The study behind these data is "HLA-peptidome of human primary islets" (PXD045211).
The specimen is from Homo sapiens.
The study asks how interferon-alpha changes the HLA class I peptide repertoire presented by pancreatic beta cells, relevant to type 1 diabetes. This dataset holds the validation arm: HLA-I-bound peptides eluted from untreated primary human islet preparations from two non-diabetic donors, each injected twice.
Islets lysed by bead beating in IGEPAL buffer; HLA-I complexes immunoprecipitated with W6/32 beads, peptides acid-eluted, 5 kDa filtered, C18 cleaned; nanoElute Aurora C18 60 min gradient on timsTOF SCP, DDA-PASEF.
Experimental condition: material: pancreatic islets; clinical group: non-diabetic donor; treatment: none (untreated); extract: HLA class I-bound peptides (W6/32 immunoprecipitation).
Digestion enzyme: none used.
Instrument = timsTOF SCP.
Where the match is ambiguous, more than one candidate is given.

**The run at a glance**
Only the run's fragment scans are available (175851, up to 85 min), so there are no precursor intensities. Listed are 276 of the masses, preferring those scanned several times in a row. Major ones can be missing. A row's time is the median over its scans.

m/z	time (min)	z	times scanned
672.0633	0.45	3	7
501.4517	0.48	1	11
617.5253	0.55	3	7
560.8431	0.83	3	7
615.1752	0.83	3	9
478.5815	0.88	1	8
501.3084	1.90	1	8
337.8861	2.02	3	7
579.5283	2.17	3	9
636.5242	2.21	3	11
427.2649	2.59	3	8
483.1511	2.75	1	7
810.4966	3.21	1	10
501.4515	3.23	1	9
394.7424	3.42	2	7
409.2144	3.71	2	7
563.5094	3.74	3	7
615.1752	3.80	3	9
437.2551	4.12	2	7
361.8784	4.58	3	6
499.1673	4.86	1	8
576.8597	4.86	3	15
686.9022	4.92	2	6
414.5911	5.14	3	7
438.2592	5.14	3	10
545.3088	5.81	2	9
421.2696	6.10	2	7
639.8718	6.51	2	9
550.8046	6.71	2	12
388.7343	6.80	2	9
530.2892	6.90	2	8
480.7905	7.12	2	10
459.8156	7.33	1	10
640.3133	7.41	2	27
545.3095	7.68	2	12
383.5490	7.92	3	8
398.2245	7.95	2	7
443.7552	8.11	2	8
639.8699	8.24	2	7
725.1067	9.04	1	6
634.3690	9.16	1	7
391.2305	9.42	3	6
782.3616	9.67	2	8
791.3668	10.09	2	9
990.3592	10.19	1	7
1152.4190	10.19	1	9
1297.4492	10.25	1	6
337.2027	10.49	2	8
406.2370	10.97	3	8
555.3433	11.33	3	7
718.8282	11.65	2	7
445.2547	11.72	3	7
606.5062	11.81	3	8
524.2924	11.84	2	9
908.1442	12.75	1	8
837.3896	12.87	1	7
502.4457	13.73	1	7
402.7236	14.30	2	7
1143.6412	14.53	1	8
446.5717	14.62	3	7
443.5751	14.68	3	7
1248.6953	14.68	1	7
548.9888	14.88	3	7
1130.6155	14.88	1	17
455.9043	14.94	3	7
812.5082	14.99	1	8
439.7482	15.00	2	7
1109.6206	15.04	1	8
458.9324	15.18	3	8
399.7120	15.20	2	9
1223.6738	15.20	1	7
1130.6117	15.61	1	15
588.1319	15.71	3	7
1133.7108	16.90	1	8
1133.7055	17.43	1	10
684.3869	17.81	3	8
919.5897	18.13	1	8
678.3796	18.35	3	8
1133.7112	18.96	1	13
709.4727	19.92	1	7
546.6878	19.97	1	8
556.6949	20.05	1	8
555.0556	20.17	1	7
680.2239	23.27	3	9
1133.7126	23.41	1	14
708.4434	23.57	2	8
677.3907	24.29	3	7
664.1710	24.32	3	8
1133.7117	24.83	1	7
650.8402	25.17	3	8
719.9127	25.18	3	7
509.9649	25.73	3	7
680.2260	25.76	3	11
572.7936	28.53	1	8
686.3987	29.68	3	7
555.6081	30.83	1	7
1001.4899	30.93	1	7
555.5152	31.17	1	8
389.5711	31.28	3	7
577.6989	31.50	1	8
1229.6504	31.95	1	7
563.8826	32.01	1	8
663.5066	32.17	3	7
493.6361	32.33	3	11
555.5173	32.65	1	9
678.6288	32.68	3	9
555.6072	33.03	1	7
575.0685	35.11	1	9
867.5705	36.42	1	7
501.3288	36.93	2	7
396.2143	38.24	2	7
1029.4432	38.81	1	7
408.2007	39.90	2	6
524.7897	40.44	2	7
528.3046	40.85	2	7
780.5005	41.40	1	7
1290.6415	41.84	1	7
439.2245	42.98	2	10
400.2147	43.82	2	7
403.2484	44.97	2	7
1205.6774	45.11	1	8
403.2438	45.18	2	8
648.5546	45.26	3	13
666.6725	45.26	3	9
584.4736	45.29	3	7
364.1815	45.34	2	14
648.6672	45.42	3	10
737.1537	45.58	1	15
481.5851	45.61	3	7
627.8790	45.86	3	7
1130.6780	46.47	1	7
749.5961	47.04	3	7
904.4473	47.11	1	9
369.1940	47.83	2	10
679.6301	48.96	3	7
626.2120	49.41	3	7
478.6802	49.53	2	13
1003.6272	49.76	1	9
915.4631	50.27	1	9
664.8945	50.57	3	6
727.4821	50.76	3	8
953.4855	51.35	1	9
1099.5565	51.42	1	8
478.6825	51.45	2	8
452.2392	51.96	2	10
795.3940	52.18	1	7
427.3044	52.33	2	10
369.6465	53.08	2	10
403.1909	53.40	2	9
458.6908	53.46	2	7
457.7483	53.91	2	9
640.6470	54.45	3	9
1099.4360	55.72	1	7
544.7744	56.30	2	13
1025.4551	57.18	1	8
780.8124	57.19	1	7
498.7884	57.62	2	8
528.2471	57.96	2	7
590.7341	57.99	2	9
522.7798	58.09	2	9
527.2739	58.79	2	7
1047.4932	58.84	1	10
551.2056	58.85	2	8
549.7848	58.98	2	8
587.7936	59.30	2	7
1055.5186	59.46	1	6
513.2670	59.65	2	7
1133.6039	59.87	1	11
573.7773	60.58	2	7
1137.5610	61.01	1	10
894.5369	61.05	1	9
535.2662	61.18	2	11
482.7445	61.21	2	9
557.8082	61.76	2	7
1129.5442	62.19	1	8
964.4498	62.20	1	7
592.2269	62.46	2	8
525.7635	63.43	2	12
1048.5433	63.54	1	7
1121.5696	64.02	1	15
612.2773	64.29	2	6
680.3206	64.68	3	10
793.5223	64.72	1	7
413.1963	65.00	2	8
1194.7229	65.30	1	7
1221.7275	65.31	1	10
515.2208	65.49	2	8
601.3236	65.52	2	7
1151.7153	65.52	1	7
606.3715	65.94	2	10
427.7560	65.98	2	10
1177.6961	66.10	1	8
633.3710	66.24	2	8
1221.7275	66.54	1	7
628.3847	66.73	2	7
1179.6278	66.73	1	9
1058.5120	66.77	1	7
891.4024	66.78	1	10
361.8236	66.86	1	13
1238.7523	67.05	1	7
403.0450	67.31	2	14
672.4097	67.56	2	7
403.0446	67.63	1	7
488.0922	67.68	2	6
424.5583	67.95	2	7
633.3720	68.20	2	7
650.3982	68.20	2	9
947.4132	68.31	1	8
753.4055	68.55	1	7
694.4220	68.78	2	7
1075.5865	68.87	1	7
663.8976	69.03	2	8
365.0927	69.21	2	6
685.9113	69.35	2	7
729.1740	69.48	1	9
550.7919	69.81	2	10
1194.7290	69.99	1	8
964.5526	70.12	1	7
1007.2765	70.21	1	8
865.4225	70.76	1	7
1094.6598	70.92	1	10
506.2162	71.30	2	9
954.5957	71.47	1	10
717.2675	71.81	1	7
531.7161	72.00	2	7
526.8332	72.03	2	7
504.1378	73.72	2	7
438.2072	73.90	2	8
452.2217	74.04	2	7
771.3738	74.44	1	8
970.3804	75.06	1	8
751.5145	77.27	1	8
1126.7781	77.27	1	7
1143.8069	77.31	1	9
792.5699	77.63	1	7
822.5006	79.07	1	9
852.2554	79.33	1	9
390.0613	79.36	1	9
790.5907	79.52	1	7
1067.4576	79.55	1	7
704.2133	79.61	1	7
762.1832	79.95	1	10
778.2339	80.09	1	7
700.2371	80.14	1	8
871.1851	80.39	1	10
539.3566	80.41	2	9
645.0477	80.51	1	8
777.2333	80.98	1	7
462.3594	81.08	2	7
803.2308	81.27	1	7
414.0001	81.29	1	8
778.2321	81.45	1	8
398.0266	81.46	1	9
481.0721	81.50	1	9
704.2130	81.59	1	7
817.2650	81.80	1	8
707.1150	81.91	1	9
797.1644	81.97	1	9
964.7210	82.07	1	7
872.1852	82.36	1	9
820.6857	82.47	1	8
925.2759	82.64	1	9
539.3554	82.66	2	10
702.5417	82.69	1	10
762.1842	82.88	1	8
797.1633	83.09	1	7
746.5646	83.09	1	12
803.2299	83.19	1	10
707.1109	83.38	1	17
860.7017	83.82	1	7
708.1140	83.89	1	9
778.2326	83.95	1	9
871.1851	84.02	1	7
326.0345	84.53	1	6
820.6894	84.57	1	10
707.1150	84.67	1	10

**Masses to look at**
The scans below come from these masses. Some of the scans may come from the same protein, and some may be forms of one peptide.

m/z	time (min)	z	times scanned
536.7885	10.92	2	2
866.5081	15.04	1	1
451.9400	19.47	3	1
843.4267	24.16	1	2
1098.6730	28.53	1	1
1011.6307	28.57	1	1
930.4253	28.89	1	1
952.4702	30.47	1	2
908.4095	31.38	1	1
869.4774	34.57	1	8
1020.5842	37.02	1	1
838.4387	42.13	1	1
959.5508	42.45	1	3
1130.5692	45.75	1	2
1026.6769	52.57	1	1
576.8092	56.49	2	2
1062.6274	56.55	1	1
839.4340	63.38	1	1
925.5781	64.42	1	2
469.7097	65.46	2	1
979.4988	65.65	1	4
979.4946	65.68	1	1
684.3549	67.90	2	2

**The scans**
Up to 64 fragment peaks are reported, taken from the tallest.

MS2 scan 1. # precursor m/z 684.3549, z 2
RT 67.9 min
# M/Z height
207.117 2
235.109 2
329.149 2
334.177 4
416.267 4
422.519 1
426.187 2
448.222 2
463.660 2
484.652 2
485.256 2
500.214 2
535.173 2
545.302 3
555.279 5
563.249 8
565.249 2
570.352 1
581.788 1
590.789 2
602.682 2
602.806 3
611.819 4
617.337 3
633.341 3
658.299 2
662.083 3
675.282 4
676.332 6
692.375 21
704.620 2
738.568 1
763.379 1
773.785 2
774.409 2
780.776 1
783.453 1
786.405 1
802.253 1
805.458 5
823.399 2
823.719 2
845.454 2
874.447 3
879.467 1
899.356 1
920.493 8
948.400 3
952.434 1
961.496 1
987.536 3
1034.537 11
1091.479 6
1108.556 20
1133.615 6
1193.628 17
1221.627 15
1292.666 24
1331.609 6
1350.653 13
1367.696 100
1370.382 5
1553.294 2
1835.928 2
Candidate sequences: {"SFVNDIFERIAG": "high"}
Ions assigned: a2 = 207.117 | b2 = 235.109 | VND internal = 329.149 | b3 = 334.177 | y4 = 416.267 | b4 = 448.222 | y5 = 545.302 | b5 = 563.249 | b10-NH3²⁺ = 602.806 | b6 = 676.332 | y6 = 692.375 | y7 = 805.458 | b7 = 823.399 | y8 = 920.493 | b8 = 952.434 | y9 = 1034.537 | b9 = 1108.556 | y10 = 1133.615 | a10 = 1193.628 | b10 = 1221.627 | b11 = 1292.666 | parent = 1367.696

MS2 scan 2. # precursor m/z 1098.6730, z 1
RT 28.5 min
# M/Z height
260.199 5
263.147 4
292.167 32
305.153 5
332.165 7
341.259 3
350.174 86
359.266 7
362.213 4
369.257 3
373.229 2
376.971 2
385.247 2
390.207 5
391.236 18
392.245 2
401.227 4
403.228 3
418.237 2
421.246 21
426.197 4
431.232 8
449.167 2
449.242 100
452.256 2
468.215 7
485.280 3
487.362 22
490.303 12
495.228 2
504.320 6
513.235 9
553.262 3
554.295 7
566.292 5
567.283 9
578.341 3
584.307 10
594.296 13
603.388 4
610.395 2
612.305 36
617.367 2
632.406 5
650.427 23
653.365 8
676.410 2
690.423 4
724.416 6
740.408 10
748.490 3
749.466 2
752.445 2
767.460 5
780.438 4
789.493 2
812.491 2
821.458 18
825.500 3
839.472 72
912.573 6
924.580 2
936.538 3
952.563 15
Candidate sequences: {"SVYVYKVLK": "high"}
Ions assigned: y2 = 260.199 | YK internal = 292.167 | y3-H2O = 341.259 | b3 = 350.174 | y3 = 359.266 | VYV internal = 362.213 | VYK internal = 391.236 | VYK internal+i = 392.245 | a4 = 421.246 | b4-H2O = 431.232 | b4 = 449.242 | y4 = 487.362 | VYKV internal = 490.303 | YKVL internal = 504.320 | YVYK internal = 554.295 | a5 = 584.307 | b5-H2O = 594.296 | b5 = 612.305 | y5 = 650.427 | b6 = 740.408 | b7-H2O = 821.458 | b7 = 839.472 | y7 = 912.573 | b8 = 952.563

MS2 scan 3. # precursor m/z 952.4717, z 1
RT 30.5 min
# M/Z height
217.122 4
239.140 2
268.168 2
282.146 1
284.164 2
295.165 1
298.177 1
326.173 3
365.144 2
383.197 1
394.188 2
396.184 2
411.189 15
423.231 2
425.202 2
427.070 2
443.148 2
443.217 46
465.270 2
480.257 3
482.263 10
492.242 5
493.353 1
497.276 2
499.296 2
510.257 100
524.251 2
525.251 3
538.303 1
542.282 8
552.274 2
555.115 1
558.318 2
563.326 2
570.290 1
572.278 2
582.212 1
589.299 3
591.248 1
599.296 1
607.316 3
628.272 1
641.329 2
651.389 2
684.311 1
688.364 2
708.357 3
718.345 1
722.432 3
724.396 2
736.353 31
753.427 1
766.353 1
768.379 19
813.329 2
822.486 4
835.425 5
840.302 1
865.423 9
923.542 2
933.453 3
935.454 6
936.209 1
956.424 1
Candidate sequences: {"SPPEVPEPT": "high"}
Ions assigned: y2 = 217.122 | b3 = 282.146 | PEV internal = 326.173 | a4 = 383.197 | b4 = 411.189 | PPEV internal = 423.231 | y4-H2O = 425.202 | y4 = 443.217 | a5 = 482.263 | b5-H2O = 492.242 | b5 = 510.257 | y5 = 542.282 | PEVPE internal = 552.274 | b6-H2O = 589.299 | b6 = 607.316 | a7 = 708.357 | b7-H2O = 718.345 | b7 = 736.353 | y7 = 768.379 | y8 = 865.423

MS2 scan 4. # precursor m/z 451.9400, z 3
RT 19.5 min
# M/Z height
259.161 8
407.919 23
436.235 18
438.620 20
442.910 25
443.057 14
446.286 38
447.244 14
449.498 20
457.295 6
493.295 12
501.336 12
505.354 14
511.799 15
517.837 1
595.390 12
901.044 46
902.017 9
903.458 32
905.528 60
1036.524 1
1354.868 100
Candidate sequences: no peptide assigned

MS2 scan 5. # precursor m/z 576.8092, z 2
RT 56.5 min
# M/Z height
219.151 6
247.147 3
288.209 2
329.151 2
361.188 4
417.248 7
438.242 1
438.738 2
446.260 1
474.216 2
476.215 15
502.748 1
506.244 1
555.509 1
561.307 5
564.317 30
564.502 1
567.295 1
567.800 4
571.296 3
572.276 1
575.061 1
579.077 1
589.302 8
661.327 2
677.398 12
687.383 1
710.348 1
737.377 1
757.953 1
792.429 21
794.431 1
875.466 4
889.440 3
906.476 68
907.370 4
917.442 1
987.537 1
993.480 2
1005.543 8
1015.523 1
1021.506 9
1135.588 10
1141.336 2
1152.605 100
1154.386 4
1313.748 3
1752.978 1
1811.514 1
Candidate sequences: {"FVNDIFERI": "high"}
Ions assigned: a2 = 219.151 | b2 = 247.147 | y2 = 288.209 | VND internal = 329.151 | b3 = 361.188 | y3 = 417.248 | b4 = 476.215 | b8-NH3²⁺ = 502.748 | a5 = 561.307 | y4 = 564.317 | parent-H2O²⁺ = 567.800 | b5-H2O = 571.296 | b5-NH3 = 572.276 | b5 = 589.302 | y5 = 677.398 | y6 = 792.429 | y7-NH3 = 889.440 | y7 = 906.476 | y8-H2O = 987.537 | y8 = 1005.543 | b8 = 1021.506 | parent = 1152.605

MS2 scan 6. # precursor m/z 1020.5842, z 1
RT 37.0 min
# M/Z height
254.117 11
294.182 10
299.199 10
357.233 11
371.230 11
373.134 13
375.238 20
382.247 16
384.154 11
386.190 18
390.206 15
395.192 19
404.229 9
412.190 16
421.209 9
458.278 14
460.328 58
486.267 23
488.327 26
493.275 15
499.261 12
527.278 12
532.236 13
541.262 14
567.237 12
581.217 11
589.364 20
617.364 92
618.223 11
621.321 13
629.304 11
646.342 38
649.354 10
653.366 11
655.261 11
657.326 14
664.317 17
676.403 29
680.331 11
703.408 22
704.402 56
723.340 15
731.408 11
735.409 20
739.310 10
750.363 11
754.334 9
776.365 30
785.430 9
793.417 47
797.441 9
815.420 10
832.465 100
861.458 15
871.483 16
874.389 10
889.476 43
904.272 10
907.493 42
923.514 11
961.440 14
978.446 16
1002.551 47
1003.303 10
Candidate sequences: {"KVFLESQGI": "high"}
Ions assigned: b3 = 375.238 | FLE internal = 390.206 | a4 = 460.328 | b4 = 488.327 | b5 = 617.364 | y6-NH3 = 629.304 | y6 = 646.342 | a6 = 676.403 | b6 = 704.402 | y7-NH3 = 776.365 | y7 = 793.417 | b7-NH3 = 815.420 | b7 = 832.465 | b8-H2O = 871.483 | b8 = 889.476 | parent-H2O = 1002.551

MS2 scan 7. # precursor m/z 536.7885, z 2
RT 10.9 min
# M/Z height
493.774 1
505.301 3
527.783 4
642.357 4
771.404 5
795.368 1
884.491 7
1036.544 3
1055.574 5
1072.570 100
Candidate sequences: {"STLEHGTSLK": "fairly high"}
Ions assigned: y5 = 505.301 | parent-H2O²⁺ = 527.783 | y6 = 642.357 | y7 = 771.404 | b8-H2O = 795.368 | y8 = 884.491 | parent = 1072.570

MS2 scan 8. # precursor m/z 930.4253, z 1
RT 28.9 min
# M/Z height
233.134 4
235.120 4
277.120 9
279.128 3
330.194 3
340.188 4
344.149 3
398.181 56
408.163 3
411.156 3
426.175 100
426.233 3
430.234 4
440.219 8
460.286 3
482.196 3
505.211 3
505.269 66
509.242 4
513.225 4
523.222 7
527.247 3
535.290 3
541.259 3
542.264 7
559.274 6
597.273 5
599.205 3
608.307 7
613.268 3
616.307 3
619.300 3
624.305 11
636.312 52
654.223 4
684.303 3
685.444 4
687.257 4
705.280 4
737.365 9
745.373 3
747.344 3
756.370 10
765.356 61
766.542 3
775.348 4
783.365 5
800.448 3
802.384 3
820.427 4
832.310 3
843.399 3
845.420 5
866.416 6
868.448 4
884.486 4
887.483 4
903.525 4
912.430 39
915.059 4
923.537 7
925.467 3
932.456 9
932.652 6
Candidate sequences: {"SSGGHPLEF": "fairly high"}
Ions assigned: HP internal = 235.120 | y2-H2O = 277.120 | PLE internal = 340.188 | a5 = 398.181 | b5-H2O = 408.163 | b5 = 426.175 | y4 = 505.269 | b6 = 523.222 | b7 = 636.312 | a8 = 737.365 | b8-H2O = 747.344 | y7 = 756.370 | b8 = 765.356 | y8 = 843.399 | parent-H2O = 912.430

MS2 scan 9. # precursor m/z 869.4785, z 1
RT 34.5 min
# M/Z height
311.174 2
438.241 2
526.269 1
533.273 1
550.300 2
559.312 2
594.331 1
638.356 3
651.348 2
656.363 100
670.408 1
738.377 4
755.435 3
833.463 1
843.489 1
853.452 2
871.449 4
Candidate sequences: {"NVPPAATSL": "high"}
Ions assigned: b3 = 311.174 | PPAAT internal = 438.241 | b6-NH3 = 533.273 | b6 = 550.300 | y6 = 559.312 | y7-H2O = 638.356 | b7 = 651.348 | y7 = 656.363 | b8 = 738.377 | y8 = 755.435

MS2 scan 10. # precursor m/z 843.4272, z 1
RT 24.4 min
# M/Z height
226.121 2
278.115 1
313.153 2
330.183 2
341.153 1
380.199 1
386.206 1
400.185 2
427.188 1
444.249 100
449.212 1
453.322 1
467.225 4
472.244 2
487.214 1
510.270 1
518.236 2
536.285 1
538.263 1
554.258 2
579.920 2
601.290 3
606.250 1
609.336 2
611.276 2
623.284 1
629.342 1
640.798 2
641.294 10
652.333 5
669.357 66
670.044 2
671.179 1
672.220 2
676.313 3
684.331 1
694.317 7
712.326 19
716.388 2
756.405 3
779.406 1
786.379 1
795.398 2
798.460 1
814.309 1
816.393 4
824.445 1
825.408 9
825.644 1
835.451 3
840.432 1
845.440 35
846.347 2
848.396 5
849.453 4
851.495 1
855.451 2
Candidate sequences: {"SSPQPGSAL": "high"}
Ions assigned: PQ internal = 226.121 | SPQ internal = 313.153 | PQPG internal = 380.199 | b4 = 400.185 | y5 = 444.249 | PQPGS internal = 467.225 | PQPGSA internal = 538.263 | b6 = 554.258 | b7-H2O = 623.284 | b7 = 641.294 | y7-NH3 = 652.333 | y7 = 669.357 | a8 = 684.331 | b8-H2O = 694.317 | b8 = 712.326 | y8 = 756.405 | parent-H2O = 825.408

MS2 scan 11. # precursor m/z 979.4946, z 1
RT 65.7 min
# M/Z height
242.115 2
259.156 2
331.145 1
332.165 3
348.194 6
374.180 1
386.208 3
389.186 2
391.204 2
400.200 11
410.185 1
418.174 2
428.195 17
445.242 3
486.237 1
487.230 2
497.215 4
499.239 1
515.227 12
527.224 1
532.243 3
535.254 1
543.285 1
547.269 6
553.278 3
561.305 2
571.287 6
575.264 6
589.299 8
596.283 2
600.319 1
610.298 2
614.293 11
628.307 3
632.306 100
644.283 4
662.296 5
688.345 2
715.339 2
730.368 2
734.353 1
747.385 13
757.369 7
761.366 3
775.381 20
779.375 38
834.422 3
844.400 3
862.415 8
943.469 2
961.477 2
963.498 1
Candidate sequences: {"SIFPSGWSV": "high"}
Ions assigned: PSG internal = 242.115 | SGW internal = 331.145 | FPS internal = 332.165 | b3 = 348.194 | FPSG internal = 389.186 | y3 = 391.204 | SGWS internal = 418.174 | PSGW internal = 428.195 | b4 = 445.242 | PSGWS internal = 515.227 | y5 = 535.254 | a6 = 561.305 | b6-H2O = 571.287 | b6 = 589.299 | y6-H2O = 614.293 | y6 = 632.306 | a7 = 747.385 | b7-H2O = 757.369 | y7-H2O = 761.366 | b7 = 775.381 | y7 = 779.375 | a8 = 834.422 | b8-H2O = 844.400 | b8 = 862.415 | parent-H2O = 961.477

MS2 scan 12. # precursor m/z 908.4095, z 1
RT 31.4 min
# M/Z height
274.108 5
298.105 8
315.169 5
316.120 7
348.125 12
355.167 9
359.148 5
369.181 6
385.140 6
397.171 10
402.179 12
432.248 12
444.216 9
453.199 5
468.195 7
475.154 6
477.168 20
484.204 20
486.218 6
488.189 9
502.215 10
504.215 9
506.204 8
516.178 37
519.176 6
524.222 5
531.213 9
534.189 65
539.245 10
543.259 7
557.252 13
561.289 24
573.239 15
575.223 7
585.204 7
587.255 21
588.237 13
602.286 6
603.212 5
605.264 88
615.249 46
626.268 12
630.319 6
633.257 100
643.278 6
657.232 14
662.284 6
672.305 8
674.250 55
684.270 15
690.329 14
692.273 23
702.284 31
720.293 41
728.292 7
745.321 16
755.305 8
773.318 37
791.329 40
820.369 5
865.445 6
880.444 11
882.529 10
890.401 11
Candidate sequences: {"SMEEGVSAV": "high"}
Ions assigned: EEG-H2O internal = 298.105 | GVSA internal = 315.169 | EEG internal = 316.120 | b3 = 348.125 | y5 = 432.248 | b4 = 477.168 | b5-H2O = 516.178 | b5 = 534.189 | y6 = 561.289 | a6 = 605.264 | b6-H2O = 615.249 | b6 = 633.257 | y7 = 690.329 | b7-H2O = 702.284 | b7 = 720.293 | b8-H2O = 773.318 | b8 = 791.329 | parent-H2O = 890.401

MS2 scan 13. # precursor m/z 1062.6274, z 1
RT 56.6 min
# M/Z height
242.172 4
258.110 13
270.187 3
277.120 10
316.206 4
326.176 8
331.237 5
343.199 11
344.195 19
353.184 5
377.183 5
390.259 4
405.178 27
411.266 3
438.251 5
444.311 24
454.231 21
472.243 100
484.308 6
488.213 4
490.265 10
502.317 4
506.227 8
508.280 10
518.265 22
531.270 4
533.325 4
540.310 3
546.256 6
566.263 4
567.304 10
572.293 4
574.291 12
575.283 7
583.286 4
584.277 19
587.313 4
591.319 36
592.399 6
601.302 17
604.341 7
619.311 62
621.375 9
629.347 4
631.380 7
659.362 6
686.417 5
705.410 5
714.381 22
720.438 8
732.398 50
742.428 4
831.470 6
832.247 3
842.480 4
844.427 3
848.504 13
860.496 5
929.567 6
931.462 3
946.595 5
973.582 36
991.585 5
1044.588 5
Candidate sequences: {"TLQEFLKLA": "high"}
Ions assigned: QE internal = 258.110 | EF internal = 277.120 | y3 = 331.237 | b3 = 343.199 | QEF internal = 405.178 | b4-H2O = 454.231 | b4 = 472.243 | LQEF internal = 518.265 | a5 = 591.319 | b5-H2O = 601.302 | b5 = 619.311 | b6-H2O = 714.381 | y6 = 720.438 | b6 = 732.398 | y7-NH3 = 831.470 | b7-H2O = 842.480 | y7 = 848.504 | b7 = 860.496 | b8 = 973.582

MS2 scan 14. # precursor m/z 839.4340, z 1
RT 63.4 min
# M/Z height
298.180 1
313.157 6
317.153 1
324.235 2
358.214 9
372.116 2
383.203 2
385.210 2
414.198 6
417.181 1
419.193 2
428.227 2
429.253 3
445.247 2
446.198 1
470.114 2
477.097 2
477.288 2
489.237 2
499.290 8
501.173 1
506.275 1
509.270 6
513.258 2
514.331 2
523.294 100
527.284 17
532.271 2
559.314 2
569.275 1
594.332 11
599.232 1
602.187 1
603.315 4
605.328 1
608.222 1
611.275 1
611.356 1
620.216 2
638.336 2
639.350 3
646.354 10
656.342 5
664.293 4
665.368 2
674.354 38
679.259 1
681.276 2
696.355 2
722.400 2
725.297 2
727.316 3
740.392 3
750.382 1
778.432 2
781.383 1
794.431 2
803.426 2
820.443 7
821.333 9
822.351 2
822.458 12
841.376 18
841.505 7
Candidate sequences: {"SSAAPLFF": "high"}
Ions assigned: y2 = 313.157 | PLF internal = 358.214 | b5 = 414.198 | APLF internal = 429.253 | a6 = 499.290 | b6-H2O = 509.270 | y4 = 523.294 | b6 = 527.284 | y5 = 594.332 | a7 = 646.354 | b7-H2O = 656.342 | y6 = 665.368 | b7 = 674.354

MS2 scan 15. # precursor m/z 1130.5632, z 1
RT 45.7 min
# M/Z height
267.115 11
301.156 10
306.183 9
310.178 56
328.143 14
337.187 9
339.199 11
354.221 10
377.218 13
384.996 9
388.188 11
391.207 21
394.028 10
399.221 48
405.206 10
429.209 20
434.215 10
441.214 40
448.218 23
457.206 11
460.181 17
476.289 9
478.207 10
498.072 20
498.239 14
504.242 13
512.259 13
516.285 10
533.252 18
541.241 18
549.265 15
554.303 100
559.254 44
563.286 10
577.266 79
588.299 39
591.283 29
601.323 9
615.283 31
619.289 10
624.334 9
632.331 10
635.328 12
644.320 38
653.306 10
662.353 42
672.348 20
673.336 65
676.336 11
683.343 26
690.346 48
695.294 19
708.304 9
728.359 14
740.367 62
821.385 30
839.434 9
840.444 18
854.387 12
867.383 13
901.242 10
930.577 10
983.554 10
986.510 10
Candidate sequences: {"GSFVGELMYK": "high"}
Ions assigned: y2 = 310.178 | b4 = 391.207 | VGEL internal = 399.221 | y3 = 441.214 | b5 = 448.218 | a6 = 549.265 | y4 = 554.303 | b6-H2O = 559.254 | b6 = 577.266 | a7 = 662.353 | b7-H2O = 672.348 | y5 = 683.343 | b7 = 690.346 | y6 = 740.367 | b8 = 821.385 | y7 = 839.434 | y8 = 986.510

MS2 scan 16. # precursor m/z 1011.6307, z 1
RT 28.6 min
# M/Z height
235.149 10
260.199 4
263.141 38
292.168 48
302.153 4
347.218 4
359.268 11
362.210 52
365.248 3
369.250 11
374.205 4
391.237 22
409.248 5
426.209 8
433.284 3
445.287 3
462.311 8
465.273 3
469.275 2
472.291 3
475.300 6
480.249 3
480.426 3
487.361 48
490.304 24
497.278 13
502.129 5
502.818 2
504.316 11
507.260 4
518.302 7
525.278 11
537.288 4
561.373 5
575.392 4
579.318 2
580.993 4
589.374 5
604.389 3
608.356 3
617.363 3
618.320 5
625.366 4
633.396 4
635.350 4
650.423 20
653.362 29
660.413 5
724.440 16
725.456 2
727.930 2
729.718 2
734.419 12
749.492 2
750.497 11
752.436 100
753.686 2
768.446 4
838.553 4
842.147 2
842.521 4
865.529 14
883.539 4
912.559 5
Compared with scan 2, the neutral mass is about 87.04 Da lighter. Recurring here: scan 2's y2, y3, y4, y5 and y7. Shifted by that mass: scan 2's b6 to 653.362 (b5 here), b7 to 752.436 (b6 here), b8 to 865.529 (b7 here).
Candidate sequences: {"VYVYKVLK": "high"}
Ions assigned: a2 = 235.149 | y2 = 260.199 | b2 = 263.141 | YK internal = 292.168 | y3 = 359.268 | b3 = 362.210 | VYK internal = 391.237 | YVY internal = 426.209 | y4 = 487.361 | VYKV internal = 490.304 | a4 = 497.278 | YKVL internal = 504.316 | b4-H2O = 507.260 | b4 = 525.278 | a5 = 625.366 | y5-NH3 = 633.396 | b5-H2O = 635.350 | y5 = 650.423 | b5 = 653.362 | a6 = 724.440 | b6-H2O = 734.419 | y6 = 749.492 | b6 = 752.436 | b7 = 865.529 | y7 = 912.559

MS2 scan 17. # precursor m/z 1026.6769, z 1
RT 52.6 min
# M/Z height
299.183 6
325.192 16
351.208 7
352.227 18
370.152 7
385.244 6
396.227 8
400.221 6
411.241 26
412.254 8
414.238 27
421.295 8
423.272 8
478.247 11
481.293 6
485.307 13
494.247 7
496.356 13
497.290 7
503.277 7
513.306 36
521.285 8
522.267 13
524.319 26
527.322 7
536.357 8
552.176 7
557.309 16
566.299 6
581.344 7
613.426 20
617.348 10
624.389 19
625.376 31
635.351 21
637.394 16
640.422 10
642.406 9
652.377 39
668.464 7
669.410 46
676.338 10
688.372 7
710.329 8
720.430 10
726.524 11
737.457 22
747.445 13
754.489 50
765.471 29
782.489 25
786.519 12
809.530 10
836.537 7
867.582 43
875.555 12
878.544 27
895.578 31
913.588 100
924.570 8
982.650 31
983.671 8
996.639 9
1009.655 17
Candidate sequences: {"IQTAVRLLL": "fairly high", "SGVVAVRLII": "very low"}
The fragments do not clearly separate these candidates.
Ions assigned, taking the likeliest candidate: b4-H2O = 396.227 | QTAV internal = 400.221 | b4 = 414.238 | a5 = 485.307 | y4-H2O = 496.356 | b5 = 513.306 | b6-NH3 = 652.377 | b6 = 669.410 | a7 = 754.489 | b7-NH3 = 765.471 | b7 = 782.489 | a8 = 867.582 | b8-NH3 = 878.544 | b8 = 895.578 | y8 = 913.588 | parent-NH3 = 1009.655

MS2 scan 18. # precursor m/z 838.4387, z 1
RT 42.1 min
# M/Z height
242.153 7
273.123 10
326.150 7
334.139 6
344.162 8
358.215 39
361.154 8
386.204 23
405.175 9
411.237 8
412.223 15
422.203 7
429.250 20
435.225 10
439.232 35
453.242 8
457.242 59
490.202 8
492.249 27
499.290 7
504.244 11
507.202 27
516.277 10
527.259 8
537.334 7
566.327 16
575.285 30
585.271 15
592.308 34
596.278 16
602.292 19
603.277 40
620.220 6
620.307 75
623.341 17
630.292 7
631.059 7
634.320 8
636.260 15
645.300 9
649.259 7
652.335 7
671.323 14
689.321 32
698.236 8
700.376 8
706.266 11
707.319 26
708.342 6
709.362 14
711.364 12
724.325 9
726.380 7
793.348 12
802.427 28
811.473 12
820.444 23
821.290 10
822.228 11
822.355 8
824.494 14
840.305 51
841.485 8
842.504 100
Candidate sequences: {"SQGIAYSI": "fairly high"}
Ions assigned: GIA internal = 242.153 | b3 = 273.123 | a4 = 358.215 | b4 = 386.204 | a5 = 429.250 | y4-H2O = 435.225 | b5-H2O = 439.232 | y4 = 453.242 | b5 = 457.242 | y5 = 566.327 | a6 = 592.308 | b6-H2O = 602.292 | b6-NH3 = 603.277 | b6 = 620.307 | y6 = 623.341 | b7-H2O = 689.321 | b7 = 707.319 | parent-H2O = 820.444

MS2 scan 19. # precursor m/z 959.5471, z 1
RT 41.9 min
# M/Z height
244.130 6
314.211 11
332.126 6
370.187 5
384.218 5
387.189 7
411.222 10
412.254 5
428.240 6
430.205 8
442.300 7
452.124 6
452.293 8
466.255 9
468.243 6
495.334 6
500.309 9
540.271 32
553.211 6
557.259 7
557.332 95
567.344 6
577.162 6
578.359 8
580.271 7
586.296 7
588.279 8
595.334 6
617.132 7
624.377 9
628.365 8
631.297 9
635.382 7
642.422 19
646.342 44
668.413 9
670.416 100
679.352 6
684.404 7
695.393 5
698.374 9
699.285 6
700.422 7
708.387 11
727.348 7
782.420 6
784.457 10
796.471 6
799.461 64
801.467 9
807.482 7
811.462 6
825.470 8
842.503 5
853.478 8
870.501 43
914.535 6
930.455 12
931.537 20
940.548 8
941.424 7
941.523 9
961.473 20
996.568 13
Candidate sequences: {"SLLKDIEAA": "fairly high", "LSLDKLEAA": "very low"}
The fragments do not clearly separate these candidates.
Ions assigned, taking the likeliest candidate: KD internal = 244.130 | b3 = 314.211 | b4 = 442.300 | b5 = 557.332 | a6 = 642.422 | y6 = 646.342 | b6 = 670.416 | b7-NH3 = 782.420 | b7 = 799.461 | a8 = 842.503 | b8-NH3 = 853.478 | b8 = 870.501 | parent-H2O = 941.523

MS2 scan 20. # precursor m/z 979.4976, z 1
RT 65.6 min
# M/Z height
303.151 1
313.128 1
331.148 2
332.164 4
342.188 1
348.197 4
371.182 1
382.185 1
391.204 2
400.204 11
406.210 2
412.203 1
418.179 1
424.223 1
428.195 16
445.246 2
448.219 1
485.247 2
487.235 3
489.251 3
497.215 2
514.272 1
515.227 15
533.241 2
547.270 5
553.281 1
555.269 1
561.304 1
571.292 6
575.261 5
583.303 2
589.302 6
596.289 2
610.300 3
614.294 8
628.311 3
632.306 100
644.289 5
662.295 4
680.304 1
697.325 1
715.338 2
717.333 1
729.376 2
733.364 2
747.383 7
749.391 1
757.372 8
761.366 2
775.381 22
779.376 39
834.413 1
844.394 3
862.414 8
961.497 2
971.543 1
The same precursor as scan 11 and at about the same time. The peaks in common include scan 11's b3, b4, b6, b7, b8, y3, y6 and y7.
Candidate sequences: {"SIFPSGWSV": "high"}
Ions assigned: FPS internal = 332.164 | b3 = 348.197 | y3 = 391.204 | SGWS internal = 418.179 | PSGW internal = 428.195 | b4 = 445.246 | y4 = 448.219 | b5-H2O = 514.272 | PSGWS internal = 515.227 | a6 = 561.304 | b6-H2O = 571.292 | b6 = 589.302 | y6-H2O = 614.294 | y6 = 632.306 | a7 = 747.383 | b7-H2O = 757.372 | y7-H2O = 761.366 | b7 = 775.381 | y7 = 779.376 | a8 = 834.413 | b8-H2O = 844.394 | b8 = 862.414

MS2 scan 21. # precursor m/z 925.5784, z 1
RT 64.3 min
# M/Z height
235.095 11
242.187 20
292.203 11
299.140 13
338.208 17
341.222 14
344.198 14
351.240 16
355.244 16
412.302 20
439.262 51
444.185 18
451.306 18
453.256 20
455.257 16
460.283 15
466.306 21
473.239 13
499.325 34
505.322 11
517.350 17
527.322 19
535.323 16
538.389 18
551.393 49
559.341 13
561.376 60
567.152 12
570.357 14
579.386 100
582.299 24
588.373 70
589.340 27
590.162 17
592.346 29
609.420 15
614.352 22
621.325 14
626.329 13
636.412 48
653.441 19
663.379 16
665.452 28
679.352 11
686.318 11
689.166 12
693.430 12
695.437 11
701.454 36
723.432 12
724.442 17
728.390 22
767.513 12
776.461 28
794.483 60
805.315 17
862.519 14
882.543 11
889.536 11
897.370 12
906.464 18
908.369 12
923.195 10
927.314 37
Candidate sequences: {"[Gln->pyro-Glu]-QLLKIGSAI": "high"}
Ions assigned: b3 = 338.208 | y5 = 460.283 | b4 = 466.306 | a5 = 551.393 | b5-H2O = 561.376 | y6-H2O = 570.357 | b5 = 579.386 | y6 = 588.373 | b6 = 636.412 | a7 = 695.437 | y7 = 701.454 | b7 = 723.432 | b8-H2O = 776.461 | b8 = 794.483

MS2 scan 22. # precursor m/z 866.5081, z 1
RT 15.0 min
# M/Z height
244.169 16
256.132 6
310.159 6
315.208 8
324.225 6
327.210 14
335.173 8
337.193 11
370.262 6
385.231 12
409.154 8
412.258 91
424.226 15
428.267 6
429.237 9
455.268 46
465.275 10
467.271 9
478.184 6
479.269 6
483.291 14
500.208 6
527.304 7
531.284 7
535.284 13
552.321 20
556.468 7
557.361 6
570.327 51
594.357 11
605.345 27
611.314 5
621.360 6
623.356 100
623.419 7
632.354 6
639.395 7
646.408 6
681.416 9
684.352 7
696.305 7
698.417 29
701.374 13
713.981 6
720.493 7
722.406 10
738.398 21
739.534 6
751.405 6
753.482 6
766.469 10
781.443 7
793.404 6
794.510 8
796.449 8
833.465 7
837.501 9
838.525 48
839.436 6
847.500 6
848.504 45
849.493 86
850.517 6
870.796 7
Candidate sequences: {"PAKSAPAPK": "high"}
Ions assigned: y2 = 244.169 | SAP internal = 256.132 | y3 = 315.208 | APAP internal = 337.193 | y4 = 412.258 | b5 = 455.268 | y5 = 483.291 | b6-NH3 = 535.284 | b6 = 552.321 | y6 = 570.327 | b7-H2O = 605.345 | b7 = 623.356 | y7-NH3 = 681.416 | y7 = 698.417 | parent-H2O = 848.504 | parent-NH3 = 849.493

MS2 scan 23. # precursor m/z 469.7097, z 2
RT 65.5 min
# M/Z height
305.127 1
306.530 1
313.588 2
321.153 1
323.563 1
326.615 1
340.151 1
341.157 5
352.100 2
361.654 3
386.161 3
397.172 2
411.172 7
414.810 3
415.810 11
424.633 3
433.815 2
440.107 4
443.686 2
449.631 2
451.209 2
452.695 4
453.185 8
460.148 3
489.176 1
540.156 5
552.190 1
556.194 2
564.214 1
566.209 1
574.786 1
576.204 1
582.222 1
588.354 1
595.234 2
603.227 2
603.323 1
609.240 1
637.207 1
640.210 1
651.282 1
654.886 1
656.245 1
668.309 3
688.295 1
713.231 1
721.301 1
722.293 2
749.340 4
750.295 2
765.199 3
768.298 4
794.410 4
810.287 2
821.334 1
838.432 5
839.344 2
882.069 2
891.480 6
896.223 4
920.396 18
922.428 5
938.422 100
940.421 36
Candidate sequences: not identified

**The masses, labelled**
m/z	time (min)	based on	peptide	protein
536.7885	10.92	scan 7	STLEHGTSLK	NCOA7
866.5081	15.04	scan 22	PAKSAPAPK	H2BC9 (or a close relative)
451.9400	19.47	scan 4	unknown	-
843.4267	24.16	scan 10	SSPQPGSAL	ARID1A
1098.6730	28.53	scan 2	SVYVYKVLK	H2BC9 (or a close relative)
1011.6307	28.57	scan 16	VYVYKVLK	H2BC9 (or a close relative)
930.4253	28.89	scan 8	SSGGHPLEF	RAD23B
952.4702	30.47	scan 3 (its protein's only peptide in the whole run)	SPPEVPEPT	MANBAL (rests on one peptide)
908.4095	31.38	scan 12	SMEEGVSAV	TCIRG1
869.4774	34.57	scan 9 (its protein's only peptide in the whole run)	NVPPAATSL	DBN1 (rests on one peptide)
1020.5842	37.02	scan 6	KVFLESQGI	CPA2
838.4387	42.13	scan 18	SQGIAYSI	CPA2
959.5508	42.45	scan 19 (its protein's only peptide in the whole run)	SLLKDIEAA	CEP15 (rests on one peptide)
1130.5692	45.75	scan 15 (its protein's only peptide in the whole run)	GSFVGELMYK	SLC25A13 (rests on one peptide)
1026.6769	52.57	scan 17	IQTAVRLLL	H2BC9 (or a close relative)
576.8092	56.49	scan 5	FVNDIFERI	H2BC9 (or a close relative)
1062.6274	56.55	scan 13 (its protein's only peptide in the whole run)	TLQEFLKLA	SH3BGRL3 (rests on one peptide)
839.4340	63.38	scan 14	SSAAPLFF	TMEM69
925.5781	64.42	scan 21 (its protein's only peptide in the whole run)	[Gln->pyro-Glu]-QLLKIGSAI	CRBN (rests on one peptide)
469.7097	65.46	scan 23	unknown	-
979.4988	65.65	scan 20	SIFPSGWSV	TCIRG1
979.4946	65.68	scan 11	SIFPSGWSV	TCIRG1
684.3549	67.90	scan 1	SFVNDIFERIAG	H2BC9 (or a close relative)

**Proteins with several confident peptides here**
- Scans 1, 2, 5, 16, 17 and 22: 6 peptides of Histone H2B type 1-H (H2BC9, Q93079). These scans cover residues 4-12, 39-47, 65-76 and 95-103 of its 126 residues. Each could also come from a close relative.
- Scans 6 and 18: 2 peptides of Carboxypeptidase A2 (CPA2, P48052). These scans cover residues 78-90 of its 419 residues.
- Scans 11, 12 and 20: 2 peptides of V-type proton ATPase 116 kDa subunit a 3 (TCIRG1, Q13488). These scans cover residues 340-348 and 470-478 of its 830 residues.